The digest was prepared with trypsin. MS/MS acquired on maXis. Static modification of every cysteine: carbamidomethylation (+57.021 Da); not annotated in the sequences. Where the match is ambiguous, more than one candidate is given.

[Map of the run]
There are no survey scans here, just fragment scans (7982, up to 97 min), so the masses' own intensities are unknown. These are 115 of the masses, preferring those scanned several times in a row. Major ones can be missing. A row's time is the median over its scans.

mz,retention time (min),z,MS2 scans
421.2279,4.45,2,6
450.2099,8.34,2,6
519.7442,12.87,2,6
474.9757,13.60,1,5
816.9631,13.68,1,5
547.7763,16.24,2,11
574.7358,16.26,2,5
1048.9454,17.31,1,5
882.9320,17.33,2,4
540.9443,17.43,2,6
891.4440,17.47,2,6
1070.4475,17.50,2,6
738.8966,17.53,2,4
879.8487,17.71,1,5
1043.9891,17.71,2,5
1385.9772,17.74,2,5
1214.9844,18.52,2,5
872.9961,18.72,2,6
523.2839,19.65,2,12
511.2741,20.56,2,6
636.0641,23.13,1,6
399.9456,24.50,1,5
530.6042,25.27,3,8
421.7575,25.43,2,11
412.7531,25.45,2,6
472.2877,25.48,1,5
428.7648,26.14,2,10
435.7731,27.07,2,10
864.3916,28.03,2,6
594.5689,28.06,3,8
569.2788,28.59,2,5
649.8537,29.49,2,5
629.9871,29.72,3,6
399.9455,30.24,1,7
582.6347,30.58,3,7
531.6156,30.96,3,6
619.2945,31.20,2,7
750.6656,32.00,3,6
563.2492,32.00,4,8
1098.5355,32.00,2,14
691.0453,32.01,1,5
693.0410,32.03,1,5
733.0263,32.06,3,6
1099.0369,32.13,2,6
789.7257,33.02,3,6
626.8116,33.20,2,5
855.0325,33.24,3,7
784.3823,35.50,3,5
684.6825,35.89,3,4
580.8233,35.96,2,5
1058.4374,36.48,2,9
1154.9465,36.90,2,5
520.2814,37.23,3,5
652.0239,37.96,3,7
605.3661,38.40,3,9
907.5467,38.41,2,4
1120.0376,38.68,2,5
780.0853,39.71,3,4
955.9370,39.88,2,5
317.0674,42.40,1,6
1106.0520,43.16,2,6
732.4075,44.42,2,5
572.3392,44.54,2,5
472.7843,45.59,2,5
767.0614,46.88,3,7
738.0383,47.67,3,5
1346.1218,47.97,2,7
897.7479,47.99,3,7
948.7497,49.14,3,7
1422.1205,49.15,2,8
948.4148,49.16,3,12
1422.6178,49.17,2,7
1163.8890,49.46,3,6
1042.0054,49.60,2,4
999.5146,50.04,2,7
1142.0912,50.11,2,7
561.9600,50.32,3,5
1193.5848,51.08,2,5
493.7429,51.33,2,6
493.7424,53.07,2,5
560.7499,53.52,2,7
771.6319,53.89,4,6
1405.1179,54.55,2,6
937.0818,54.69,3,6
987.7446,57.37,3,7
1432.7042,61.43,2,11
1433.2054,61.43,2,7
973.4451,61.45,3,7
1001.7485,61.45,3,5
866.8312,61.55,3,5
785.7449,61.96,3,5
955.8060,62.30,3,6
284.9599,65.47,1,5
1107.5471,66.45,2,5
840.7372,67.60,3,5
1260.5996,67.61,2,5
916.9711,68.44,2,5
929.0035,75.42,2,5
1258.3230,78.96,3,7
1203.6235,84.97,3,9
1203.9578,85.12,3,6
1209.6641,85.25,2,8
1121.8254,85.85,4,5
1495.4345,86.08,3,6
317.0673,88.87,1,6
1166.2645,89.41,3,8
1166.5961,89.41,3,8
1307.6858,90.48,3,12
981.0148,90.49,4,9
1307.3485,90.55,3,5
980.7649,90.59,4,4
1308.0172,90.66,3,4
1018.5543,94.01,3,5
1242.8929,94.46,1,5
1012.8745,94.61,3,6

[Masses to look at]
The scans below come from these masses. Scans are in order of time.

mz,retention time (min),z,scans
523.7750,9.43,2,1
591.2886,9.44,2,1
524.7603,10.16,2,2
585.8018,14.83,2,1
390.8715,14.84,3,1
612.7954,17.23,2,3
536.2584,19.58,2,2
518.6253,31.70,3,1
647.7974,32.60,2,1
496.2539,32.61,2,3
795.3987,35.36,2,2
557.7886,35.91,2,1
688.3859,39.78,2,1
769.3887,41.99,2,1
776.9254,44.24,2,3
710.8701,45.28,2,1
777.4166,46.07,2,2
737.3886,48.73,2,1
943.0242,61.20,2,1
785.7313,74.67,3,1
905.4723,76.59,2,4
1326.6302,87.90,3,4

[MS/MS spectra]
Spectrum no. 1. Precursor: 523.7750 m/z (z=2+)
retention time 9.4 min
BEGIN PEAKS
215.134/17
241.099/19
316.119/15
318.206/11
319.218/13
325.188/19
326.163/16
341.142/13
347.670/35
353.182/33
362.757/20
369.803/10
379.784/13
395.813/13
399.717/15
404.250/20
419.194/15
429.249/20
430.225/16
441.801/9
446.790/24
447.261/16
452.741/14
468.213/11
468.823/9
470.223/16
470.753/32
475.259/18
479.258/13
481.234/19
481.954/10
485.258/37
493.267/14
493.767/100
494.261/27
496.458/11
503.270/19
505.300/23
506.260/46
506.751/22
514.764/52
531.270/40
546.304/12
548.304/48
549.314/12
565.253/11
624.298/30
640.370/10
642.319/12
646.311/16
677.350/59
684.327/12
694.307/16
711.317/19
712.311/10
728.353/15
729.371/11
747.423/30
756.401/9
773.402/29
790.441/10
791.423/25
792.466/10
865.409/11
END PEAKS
What each peak is:
353.182	b3-NH3
429.249	y3-H2O
430.225	y3-NH3
447.261	y3
481.234	b4-H2O
514.764	p-H2O++
531.270	y4-NH3
548.304	y4
677.350	y5
711.317	b6-H2O
712.311	b6-NH3
773.402	y6-NH3
790.441	y6
Possible sequences:
* QQLETEK(carb)K, 0.65
* QQLETEKK(carb), 0.20
These differ only in where the modification sits.

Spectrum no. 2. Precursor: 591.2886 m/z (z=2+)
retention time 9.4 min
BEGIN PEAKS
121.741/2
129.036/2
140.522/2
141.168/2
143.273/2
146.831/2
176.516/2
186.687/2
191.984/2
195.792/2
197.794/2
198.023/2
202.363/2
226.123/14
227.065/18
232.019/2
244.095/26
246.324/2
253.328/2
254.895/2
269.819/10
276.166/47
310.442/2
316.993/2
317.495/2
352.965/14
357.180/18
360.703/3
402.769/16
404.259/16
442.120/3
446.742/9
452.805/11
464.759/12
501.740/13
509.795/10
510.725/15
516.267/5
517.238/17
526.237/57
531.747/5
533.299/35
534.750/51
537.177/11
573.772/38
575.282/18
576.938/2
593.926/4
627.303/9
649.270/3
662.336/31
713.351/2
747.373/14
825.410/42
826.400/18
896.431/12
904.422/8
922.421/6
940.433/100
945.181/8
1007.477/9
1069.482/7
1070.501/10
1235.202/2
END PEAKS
What each peak is:
276.166	y2
357.180	b3
404.259	y3
526.237	y8-NH3++
533.299	y4
534.750	y8++
537.177	int DYEE
649.270	b5
662.336	y5
825.410	y6
922.421	y7-H2O
940.433	y7
1007.477	b8
Possible sequences:
* LQDYEEKTR, 0.99

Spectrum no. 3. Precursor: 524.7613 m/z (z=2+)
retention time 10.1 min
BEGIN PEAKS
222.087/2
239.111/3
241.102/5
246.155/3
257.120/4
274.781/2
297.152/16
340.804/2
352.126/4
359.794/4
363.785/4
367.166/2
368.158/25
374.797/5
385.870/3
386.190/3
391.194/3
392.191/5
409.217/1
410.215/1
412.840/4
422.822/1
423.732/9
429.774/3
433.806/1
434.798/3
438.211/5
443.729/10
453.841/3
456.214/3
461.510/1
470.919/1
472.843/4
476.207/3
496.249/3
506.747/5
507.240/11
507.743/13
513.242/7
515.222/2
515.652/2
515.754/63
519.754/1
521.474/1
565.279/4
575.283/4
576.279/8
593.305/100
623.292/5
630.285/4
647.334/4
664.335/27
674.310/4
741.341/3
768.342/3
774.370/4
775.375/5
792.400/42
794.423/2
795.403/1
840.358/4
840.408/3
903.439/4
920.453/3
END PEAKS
What each peak is:
239.111	b2-H2O
246.155	y2
257.120	b2
297.152	y5++
367.166	b3-H2O
368.158	b3-NH3
392.191	y3-NH3
409.217	y3
438.211	b4-H2O
456.214	b4
496.249	y4
515.754	p-H2O++
575.283	y5-H2O
576.279	y5-NH3
593.305	y5
664.335	y6
774.370	y7-H2O
775.375	y7-NH3
792.400	y7
903.439	y8-NH3
920.453	y8
Possible sequences:
* QQQAPSYAR, 0.99

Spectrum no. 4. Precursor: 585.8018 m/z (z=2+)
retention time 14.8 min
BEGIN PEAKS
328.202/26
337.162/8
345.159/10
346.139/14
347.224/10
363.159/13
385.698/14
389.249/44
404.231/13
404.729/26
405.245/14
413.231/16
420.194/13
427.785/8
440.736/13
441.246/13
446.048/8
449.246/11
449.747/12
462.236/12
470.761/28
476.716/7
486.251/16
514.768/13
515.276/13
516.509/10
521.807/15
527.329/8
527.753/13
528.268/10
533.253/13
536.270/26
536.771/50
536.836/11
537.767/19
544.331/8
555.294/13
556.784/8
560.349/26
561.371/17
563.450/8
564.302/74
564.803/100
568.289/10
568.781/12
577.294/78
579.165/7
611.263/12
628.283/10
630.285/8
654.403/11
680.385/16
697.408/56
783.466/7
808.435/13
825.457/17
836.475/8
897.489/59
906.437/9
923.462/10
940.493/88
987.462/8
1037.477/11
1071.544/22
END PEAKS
What each peak is:
346.139	b3
389.249	y3
404.231	y6-H2O++
404.729	y6-NH3++
413.231	y6++
462.236	y7-NH3++
527.753	y8-NH3++
536.270	y8++
560.349	y4
577.294	p-NH3++
611.263	b5
680.385	y5-NH3
697.408	y5
808.435	y6-NH3
825.457	y6
923.462	y7-NH3
940.493	y7
1071.544	y8
Possible sequences:
* VMDQHK(carb)LTR, 0.90

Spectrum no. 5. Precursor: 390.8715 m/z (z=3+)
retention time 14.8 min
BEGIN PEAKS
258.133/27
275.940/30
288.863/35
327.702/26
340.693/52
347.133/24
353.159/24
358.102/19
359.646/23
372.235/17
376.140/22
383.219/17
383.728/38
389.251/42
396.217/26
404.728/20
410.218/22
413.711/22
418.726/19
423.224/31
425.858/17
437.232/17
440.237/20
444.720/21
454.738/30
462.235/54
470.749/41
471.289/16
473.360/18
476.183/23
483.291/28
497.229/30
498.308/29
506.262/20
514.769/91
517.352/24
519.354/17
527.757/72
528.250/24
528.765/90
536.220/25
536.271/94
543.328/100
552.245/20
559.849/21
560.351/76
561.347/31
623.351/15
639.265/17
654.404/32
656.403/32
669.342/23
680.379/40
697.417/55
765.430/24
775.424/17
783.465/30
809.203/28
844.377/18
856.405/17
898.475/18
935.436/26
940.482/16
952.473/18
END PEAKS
Same neutral mass as scan 4, at another charge and at about the same time. Recurring here: scan 4's y3, y4, y5, y7 and y8++.
What each peak is:
340.693	y5-NH3++
389.251	y3
404.728	y6-NH3++
462.235	y7-NH3++
470.749	y7++
527.757	y8-NH3++
536.271	y8++
543.328	y4-NH3
560.351	y4
680.379	y5-NH3
697.417	y5
940.482	y7
Possible sequences:
* VMDQHK(carb)LTR, 0.85

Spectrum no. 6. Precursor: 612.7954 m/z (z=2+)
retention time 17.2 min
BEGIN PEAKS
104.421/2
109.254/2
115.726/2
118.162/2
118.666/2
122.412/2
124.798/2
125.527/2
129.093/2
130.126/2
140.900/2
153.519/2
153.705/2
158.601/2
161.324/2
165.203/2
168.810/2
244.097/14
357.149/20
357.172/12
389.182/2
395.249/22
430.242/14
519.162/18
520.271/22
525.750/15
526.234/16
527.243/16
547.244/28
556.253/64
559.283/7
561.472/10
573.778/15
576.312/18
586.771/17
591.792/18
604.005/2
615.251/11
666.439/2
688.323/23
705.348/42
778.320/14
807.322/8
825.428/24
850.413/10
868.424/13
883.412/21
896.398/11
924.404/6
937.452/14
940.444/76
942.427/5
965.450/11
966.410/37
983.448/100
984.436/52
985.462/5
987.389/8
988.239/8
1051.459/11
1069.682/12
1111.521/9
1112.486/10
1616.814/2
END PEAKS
Against scan 2, the neutral mass is about 43.01 Da heavier. The peaks in common include that scan's b3. Moved by the same mass, divided by the ion's charge: that scan's y4 to 576.312, y5 to 705.348, y6 to 868.424, y7 to 983.448, y8++ to 556.253.
What each peak is:
357.172	b3
430.242	y3-NH3
525.750	b8++
547.244	y8-H2O++
556.253	y8++
559.283	y4-NH3
576.312	y4
688.323	y5-NH3
705.348	y5
778.320	b6
850.413	y6-H2O
868.424	y6
965.450	y7-H2O
966.410	y7-NH3
983.448	y7
1111.521	y8
Possible sequences:
* LQDYEEK(carb)TR, 0.85

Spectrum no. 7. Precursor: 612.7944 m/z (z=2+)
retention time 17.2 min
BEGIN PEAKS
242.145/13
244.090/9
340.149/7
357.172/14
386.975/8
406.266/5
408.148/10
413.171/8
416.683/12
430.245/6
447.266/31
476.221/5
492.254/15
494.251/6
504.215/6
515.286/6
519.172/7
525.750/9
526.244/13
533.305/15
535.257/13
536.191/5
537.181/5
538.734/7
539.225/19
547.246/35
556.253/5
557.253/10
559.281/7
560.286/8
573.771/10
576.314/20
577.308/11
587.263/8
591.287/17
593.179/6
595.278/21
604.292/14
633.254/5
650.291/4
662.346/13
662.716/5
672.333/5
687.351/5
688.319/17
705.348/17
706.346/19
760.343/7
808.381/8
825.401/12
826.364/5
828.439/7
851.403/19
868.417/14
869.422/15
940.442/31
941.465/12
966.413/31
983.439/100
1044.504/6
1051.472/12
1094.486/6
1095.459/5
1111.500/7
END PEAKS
The same precursor as scan 6 and at about the same time. Shared peaks include that scan's b3, b8++, y4, y5, y6, y7, y8 and y8++.
What each peak is:
242.145	b2
244.090	int QD
340.149	b3-NH3
357.172	b3
430.245	y3-NH3
447.266	y3
525.750	b8++
537.181	int DYEE
547.246	y8-H2O++
556.253	y8++
559.281	y4-NH3
576.314	y4
604.292	p-NH3++
687.351	y5-H2O
688.319	y5-NH3
705.348	y5
851.403	y6-NH3
868.417	y6
869.422	y6 isotope
966.413	y7-NH3
983.439	y7
1094.486	y8-NH3
1111.500	y8
Possible sequences:
* LQDYEEK(carb)TR, 0.85

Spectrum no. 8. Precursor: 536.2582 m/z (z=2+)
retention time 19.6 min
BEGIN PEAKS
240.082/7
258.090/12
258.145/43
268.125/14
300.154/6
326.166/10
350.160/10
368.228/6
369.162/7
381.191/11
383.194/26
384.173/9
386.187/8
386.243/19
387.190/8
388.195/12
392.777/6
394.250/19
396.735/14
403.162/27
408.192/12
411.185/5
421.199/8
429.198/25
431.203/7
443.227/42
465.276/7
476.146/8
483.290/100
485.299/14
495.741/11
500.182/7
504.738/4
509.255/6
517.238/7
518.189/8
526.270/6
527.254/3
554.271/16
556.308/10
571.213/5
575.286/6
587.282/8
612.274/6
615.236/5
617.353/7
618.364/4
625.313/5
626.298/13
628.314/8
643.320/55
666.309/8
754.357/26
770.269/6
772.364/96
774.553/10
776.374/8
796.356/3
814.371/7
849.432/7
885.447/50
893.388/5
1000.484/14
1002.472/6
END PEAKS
What each peak is:
258.090	int CP
258.145	y3
300.154	b3
368.228	y4-H2O
386.187	int CPK
386.243	y4
403.162	int LEC
411.185	b4-H2O
429.198	b4
443.227	y8++
483.290	y5
518.189	int DLEC
527.254	p-H2O++
571.213	b5-H2O
626.298	y6-NH3
643.320	y6
754.357	y7-H2O
772.364	y7
796.356	b7-H2O
814.371	b7
885.447	y8
1000.484	y9
Possible sequences:
* ADLECPKPAA, 0.99

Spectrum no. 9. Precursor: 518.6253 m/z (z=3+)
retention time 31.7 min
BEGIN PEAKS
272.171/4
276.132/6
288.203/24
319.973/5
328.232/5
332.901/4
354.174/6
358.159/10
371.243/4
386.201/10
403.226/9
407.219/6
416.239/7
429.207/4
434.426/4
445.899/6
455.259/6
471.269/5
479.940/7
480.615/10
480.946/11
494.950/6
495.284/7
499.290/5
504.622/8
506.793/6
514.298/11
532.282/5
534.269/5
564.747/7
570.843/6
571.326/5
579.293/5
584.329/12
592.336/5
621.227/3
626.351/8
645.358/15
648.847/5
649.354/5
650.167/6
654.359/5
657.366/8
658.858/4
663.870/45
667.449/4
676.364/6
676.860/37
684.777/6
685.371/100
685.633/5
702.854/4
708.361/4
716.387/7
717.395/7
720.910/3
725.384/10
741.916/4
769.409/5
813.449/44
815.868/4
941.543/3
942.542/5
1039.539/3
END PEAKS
What each peak is:
288.203	y2
358.159	int LED
386.201	y3-NH3
403.226	y3
407.219	y7++
429.207	int GEK(carb)A
455.259	b9++
471.269	y8++
506.793	y9++
532.282	y4
592.336	y10++
645.358	y5
676.364	y12-H2O++
676.860	y12-NH3++
685.371	y12++
716.387	y6
741.916	y13++
813.449	y7
941.543	y8
Possible sequences:
* ALGEK(carb)AKPALEDLR, 0.80

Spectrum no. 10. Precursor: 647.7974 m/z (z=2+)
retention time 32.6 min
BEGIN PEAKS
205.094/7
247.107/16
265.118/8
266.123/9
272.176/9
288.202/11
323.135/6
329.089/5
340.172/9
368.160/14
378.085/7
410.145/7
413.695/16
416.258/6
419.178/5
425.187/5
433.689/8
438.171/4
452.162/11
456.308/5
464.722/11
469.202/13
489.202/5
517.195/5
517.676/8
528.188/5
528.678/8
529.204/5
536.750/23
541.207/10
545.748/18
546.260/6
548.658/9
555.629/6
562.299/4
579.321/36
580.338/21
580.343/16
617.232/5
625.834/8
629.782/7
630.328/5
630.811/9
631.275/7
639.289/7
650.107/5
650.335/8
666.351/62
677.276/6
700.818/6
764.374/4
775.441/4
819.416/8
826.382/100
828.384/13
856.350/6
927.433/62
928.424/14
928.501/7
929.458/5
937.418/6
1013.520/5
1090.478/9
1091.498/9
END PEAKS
What each peak is:
205.094	b2
247.107	int YT-H2O
265.118	int YT
288.202	y2
340.172	a3
368.160	b3
413.695	y6++
416.258	y3
469.202	b4
536.750	y8-H2O++
545.748	y8++
562.299	y4-NH3
579.321	y4
639.289	p-NH3++
666.351	y5
826.382	y6
927.433	y7
1090.478	y8
Possible sequences:
* GFYTCSYQLR, 0.99

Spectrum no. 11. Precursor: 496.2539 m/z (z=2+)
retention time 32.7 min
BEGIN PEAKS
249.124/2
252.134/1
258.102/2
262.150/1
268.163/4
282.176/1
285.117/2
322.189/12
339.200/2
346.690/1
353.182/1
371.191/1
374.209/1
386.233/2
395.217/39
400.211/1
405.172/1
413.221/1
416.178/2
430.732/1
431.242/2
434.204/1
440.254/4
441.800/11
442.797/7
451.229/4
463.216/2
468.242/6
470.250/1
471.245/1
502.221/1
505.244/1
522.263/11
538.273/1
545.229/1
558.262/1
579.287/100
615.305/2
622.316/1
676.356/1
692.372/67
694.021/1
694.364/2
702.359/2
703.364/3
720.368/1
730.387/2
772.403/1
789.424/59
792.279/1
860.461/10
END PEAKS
What each peak is:
268.163	int PLG
322.189	y2
339.200	int APLG
346.690	y6++
371.191	int LGAE
395.217	y7++
413.221	b4
430.732	y8++
434.204	y3-NH3
451.229	y3
468.242	int PLGAE
505.244	y4-NH3
522.263	y4
579.287	y5
692.372	y6
772.403	y7-NH3
789.424	y7
860.461	y8
Possible sequences:
* MAPLGAEFR, 0.99

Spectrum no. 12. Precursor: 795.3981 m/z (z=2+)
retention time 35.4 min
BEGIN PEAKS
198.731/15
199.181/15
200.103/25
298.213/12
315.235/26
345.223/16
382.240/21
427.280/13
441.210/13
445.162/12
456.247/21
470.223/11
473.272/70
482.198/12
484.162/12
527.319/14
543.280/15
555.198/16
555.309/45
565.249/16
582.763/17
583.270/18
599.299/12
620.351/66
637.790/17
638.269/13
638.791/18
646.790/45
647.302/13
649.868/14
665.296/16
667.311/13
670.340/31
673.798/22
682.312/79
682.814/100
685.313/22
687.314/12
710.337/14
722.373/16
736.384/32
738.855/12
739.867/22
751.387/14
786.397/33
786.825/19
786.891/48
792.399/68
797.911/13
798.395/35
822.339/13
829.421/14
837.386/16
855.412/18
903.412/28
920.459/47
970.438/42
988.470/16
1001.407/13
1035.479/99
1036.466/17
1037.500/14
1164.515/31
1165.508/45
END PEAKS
What each peak is:
199.181	a2
200.103	int AQ
298.213	b3
345.223	y3
456.247	y4-NH3
473.272	y4
527.319	a5
555.309	b5
582.763	y10++
583.270	y10++ isotope
620.351	y5
637.790	y11-H2O++
638.269	y11-NH3++
646.790	y11++
670.340	b6
673.798	y12-NH3++
682.312	y12++
682.814	y12++ isotope
738.855	y13++
786.397	p-H2O++
786.891	p-NH3++
792.399	y7
798.395	b7
855.412	b8
903.412	y8-NH3
920.459	y8
970.438	b9
1035.479	y9
1164.515	y10
Possible sequences:
* LLAQEDQGDFQGLR, 0.99

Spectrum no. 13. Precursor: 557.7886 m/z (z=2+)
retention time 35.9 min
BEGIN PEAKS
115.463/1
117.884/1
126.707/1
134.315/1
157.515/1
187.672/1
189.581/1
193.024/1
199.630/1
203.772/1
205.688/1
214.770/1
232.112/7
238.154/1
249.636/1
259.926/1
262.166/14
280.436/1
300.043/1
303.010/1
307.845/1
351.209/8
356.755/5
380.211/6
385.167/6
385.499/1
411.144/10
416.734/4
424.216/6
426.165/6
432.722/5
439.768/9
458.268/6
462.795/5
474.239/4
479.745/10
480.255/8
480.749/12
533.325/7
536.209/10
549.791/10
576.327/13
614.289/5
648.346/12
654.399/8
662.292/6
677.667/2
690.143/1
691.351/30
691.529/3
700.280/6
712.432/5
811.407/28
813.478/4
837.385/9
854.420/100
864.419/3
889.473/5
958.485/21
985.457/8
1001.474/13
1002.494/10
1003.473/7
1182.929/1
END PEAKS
What each peak is:
424.216	b3
426.165	int FYD
576.327	y4
691.351	y5
837.385	y6-NH3
854.420	y6
1001.474	y7
Possible sequences:
* IFYDMK(carb)VR, 0.90

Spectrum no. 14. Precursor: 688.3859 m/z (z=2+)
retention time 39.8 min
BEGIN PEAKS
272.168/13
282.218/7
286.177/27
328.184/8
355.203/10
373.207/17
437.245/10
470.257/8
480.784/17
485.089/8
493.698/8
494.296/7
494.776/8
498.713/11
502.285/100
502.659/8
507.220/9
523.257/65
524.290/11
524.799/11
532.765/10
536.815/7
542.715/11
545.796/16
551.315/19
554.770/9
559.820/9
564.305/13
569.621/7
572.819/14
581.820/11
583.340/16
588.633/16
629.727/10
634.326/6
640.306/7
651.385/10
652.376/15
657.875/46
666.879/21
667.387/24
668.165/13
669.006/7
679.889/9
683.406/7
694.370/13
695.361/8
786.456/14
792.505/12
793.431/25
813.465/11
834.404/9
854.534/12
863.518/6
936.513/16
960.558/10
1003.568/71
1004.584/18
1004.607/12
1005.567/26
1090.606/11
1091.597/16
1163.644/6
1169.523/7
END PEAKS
What each peak is:
286.177	b3
355.203	b4-H2O
373.207	b4
470.257	b5
502.285	y8++
523.257	y4
545.796	y9++
572.819	y10-NH3++
583.340	b6
679.889	p-NH3++
694.370	y5
793.431	y6
1003.568	y8
1090.606	y9
Possible sequences:
* TLASPLVK(carb)SFNR, 0.90

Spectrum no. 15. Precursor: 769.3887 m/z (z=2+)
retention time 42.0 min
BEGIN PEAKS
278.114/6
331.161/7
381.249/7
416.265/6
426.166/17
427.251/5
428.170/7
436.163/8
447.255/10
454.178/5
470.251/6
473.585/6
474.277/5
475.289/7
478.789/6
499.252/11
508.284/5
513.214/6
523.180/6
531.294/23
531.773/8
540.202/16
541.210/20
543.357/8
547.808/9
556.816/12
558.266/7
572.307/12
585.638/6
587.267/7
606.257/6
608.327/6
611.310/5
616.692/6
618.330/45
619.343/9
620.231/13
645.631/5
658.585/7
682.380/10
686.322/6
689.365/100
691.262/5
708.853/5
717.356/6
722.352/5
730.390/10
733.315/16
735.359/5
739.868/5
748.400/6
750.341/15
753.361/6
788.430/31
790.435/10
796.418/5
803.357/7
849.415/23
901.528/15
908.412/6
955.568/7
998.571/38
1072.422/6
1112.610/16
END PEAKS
What each peak is:
278.114	int YN
381.249	int PLVA
426.166	b3
474.277	y3
523.180	b4-NH3
531.294	y4
540.202	b4
547.808	y10-H2O++
556.816	y10++
618.330	y5
620.231	b5-NH3
689.365	y6
722.352	a6
733.315	b6-NH3
750.341	b6
788.430	y7
849.415	b7
901.528	y8
998.571	y9
1112.610	y10
Possible sequences:
* DFYNPLVASGQK(carb)R, 0.90

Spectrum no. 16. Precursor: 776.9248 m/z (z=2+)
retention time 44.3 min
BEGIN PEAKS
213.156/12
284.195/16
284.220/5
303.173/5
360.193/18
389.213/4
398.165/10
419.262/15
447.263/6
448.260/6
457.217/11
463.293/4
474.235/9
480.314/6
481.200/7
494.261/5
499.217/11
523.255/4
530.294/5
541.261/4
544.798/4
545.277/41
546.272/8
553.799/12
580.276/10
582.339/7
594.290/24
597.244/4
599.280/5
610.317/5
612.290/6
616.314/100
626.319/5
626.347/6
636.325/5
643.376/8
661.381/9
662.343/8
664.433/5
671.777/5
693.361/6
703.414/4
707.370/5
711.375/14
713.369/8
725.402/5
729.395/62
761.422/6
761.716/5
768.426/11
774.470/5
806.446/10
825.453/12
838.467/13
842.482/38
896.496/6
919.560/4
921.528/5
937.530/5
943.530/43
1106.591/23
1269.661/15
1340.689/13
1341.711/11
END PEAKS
What each peak is:
213.156	b2
284.195	b3
303.173	y2
360.193	y3
419.262	a4
447.263	b4
457.217	y4-NH3
474.235	y4
499.217	int AYYT
541.261	int YYTL
544.798	y10-H2O++
545.277	y5
553.799	y10++
599.280	y6-NH3
610.317	b5
616.314	y6
626.319	y11-H2O++
662.343	y12-NH3++
693.361	b6-H2O
711.375	b6
729.395	y7
768.426	p-NH3++
806.446	b7-H2O
825.453	y8-NH3
842.482	y8
937.530	b8
943.530	y9
1106.591	y10
1269.661	y11
1340.689	y12
Possible sequences:
* LVAYYTLIAANGQR, 0.99

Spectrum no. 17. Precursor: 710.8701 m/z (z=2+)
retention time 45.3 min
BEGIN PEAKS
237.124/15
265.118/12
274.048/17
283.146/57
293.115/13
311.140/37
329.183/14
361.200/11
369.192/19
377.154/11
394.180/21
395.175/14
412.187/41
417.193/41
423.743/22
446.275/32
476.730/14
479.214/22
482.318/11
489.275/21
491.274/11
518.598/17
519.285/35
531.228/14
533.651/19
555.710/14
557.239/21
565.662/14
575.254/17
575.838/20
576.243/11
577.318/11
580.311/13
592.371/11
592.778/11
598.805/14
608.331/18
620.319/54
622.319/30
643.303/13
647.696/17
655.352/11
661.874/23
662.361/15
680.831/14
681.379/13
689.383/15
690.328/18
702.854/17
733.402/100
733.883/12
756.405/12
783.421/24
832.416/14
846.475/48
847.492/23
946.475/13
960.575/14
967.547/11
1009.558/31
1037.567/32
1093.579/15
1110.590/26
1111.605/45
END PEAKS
What each peak is:
283.146	a2
311.140	b2
394.180	b3-H2O
412.187	b3
417.193	int MNK(carb)
423.743	y7++
489.275	y4
557.239	b4-H2O
575.254	b4
620.319	y5
733.402	y6
783.421	b6-H2O
846.475	y7
1009.558	y8
1093.579	y9-NH3
1110.590	y9
Possible sequences:
* YFTYLIMNK(carb)GK, 0.80
* YFTYLIMNKGK(carb), 0.10
These differ only in where the modification sits.

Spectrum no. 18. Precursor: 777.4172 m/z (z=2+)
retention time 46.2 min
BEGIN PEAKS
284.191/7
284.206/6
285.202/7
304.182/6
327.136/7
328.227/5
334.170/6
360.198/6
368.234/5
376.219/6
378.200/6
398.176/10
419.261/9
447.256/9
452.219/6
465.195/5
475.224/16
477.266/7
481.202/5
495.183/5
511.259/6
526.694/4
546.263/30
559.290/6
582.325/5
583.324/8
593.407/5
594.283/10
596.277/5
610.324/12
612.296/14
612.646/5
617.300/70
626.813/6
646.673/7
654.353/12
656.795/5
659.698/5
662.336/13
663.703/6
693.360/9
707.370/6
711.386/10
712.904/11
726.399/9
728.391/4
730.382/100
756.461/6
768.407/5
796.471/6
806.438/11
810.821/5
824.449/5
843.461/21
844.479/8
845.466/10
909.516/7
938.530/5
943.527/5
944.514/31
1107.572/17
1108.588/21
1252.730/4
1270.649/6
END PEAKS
Against scan 16, this peptide measures about 0.98 Da heavier. The peaks in common include that scan's b4, b5 and y3. Moved by the same mass: scan 16's y4 to 475.224, y5 to 546.263, y6 to 617.300, y7 to 730.382, y8 to 843.461.
What each peak is:
360.198	y3
378.200	int YTL
419.261	a4
447.256	b4
475.224	y4
546.263	y5
582.325	a5
610.324	b5
617.300	y6
626.813	y11-H2O++
662.336	y12-H2O++
693.360	b6-H2O
730.382	y7
768.407	p-H2O++
806.438	b7-H2O
824.449	b7
843.461	y8
944.514	y9
1107.572	y10
1270.649	y11
Possible sequences:
* LVAYYTLIAAN(deam)GQR, 0.98

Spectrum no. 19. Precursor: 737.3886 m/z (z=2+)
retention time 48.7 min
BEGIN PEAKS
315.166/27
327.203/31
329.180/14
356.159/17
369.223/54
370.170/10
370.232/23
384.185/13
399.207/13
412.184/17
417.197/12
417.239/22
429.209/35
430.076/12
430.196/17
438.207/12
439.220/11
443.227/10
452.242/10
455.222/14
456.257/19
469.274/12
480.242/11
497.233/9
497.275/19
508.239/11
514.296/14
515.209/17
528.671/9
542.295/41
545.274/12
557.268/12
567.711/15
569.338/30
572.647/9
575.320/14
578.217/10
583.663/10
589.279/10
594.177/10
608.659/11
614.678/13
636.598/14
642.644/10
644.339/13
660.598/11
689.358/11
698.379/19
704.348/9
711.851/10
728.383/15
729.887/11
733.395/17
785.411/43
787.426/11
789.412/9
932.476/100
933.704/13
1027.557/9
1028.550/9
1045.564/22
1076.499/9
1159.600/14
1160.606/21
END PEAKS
What each peak is:
315.166	b3
327.203	int VNI
369.223	y3
412.184	b4-NH3
417.197	int SELS
429.209	b4
456.257	y4
514.296	a5
542.295	b5
569.338	y5
689.358	b6
698.379	y6
728.383	p-H2O++
785.411	y7
932.476	y8
1027.557	y9-H2O
1028.550	y9-NH3
1045.564	y9
1159.600	y10
Possible sequences:
* TNVNIFSELSPPR, 0.99

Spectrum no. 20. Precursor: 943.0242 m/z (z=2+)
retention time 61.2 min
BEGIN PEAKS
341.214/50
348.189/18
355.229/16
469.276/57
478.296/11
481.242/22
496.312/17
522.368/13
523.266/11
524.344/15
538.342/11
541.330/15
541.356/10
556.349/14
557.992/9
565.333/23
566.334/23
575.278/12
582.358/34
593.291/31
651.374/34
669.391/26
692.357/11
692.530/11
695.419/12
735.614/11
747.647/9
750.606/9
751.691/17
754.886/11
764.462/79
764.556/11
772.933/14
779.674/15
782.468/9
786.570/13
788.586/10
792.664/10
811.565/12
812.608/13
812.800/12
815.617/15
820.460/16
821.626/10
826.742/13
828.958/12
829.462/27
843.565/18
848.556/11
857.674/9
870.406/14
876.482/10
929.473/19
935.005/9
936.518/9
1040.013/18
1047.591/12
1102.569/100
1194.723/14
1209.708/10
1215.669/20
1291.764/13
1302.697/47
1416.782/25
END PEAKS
What each peak is:
341.214	b3
348.189	y3
469.276	b4
565.333	b5-NH3
566.334	b5-NH3 isotope
575.278	y6-H2O
582.358	b5
593.291	y6
651.374	b6-H2O
669.391	b6
692.357	y7
764.462	b7-H2O
782.468	b7
820.460	y16-NH3++
828.958	y16++
829.462	y16++ isotope
876.482	y9
1102.569	y11
1215.669	y12
1291.764	b12
1302.697	y13
Possible sequences:
* NILQISLPELAVSGTSNK via the M+1 peak, 0.99

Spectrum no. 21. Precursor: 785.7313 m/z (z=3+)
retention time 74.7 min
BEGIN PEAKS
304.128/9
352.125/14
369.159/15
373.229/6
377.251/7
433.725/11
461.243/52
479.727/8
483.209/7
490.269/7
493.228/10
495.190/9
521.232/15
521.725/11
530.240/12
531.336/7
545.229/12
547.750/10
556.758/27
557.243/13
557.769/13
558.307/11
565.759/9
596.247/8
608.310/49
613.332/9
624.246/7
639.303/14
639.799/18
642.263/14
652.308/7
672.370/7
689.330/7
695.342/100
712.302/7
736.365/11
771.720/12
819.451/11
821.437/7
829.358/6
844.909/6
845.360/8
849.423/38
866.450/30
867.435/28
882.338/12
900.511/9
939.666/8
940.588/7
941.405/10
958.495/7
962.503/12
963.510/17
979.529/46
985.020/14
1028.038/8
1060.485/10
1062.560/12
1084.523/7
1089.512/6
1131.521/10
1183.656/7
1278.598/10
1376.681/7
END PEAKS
What each peak is:
433.725	y7++
461.243	y4
490.269	y8++
608.310	y5
613.332	y10++
695.342	y6
845.360	b9
849.423	y7-NH3
866.450	y7
941.405	b10-NH3
962.503	y8-NH3
979.529	y8
985.020	y17++
1376.681	b14
Possible sequences:
* GGGSQGNTWLTAFVLK(carb)SFSQAR, 0.40

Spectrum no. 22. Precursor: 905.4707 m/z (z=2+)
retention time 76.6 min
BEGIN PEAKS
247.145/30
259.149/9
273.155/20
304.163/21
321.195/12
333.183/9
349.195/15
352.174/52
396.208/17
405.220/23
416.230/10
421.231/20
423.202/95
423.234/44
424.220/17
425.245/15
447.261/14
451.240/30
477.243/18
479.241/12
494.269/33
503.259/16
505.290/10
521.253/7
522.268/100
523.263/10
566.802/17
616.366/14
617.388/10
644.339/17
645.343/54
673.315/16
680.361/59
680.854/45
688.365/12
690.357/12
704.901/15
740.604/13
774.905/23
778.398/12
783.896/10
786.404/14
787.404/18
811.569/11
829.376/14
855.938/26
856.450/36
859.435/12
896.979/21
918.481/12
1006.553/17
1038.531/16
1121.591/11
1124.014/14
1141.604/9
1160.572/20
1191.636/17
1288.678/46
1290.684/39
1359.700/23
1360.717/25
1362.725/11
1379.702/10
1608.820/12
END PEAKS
What each peak is:
247.145	b2
304.163	b3
333.183	y3
423.202	int FGFA
451.240	b4
494.269	y9-H2O++
522.268	b5
616.366	y6
673.315	int PADLFE
680.361	y13++
690.357	b7
855.938	y16++
896.979	p-NH3++
918.481	b9
1191.636	y11
1288.678	y12
1359.700	y13
Possible sequences:
* VFGFAPADLFEIGLEGK, 0.99

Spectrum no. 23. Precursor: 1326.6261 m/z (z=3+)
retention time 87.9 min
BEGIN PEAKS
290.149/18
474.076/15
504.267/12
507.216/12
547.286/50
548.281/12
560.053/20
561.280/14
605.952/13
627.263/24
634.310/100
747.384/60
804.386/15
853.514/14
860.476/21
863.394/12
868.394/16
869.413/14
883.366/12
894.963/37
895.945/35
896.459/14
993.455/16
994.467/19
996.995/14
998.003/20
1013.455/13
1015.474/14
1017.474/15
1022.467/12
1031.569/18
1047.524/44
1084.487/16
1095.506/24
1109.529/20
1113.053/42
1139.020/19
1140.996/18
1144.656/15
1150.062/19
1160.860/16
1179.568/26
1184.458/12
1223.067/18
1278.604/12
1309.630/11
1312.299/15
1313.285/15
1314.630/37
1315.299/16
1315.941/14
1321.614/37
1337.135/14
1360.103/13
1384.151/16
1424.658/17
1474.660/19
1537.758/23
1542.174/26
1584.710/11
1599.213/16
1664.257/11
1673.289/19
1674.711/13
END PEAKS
What each peak is: nothing assigned
Possible sequences: no reliable match

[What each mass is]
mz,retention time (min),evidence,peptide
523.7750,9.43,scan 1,QQLETEK(carb)K (site uncertain)
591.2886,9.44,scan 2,LQDYEEKTR
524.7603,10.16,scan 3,QQQAPSYAR
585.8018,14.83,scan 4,VMDQHK(carb)LTR
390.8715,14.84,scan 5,VMDQHK(carb)LTR
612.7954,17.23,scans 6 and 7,LQDYEEK(carb)TR
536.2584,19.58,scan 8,ADLECPKPAA
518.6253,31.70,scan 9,ALGEK(carb)AKPALEDLR (uncertain)
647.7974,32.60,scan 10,GFYTCSYQLR
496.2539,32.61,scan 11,MAPLGAEFR
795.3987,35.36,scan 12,LLAQEDQGDFQGLR
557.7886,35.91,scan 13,IFYDMK(carb)VR
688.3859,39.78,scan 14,TLASPLVK(carb)SFNR
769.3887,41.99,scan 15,DFYNPLVASGQK(carb)R
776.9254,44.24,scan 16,LVAYYTLIAANGQR
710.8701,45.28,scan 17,YFTYLIMNK(carb)GK (site uncertain)
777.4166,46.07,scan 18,LVAYYTLIAAN(deam)GQR
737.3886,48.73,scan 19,TNVNIFSELSPPR
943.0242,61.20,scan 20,NILQISLPELAVSGTSNK via the M+1 peak
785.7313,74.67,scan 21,GGGSQGNTWLTAFVLK(carb)SFSQAR (only a guess)
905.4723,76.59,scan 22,VFGFAPADLFEIGLEGK
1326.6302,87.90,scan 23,no label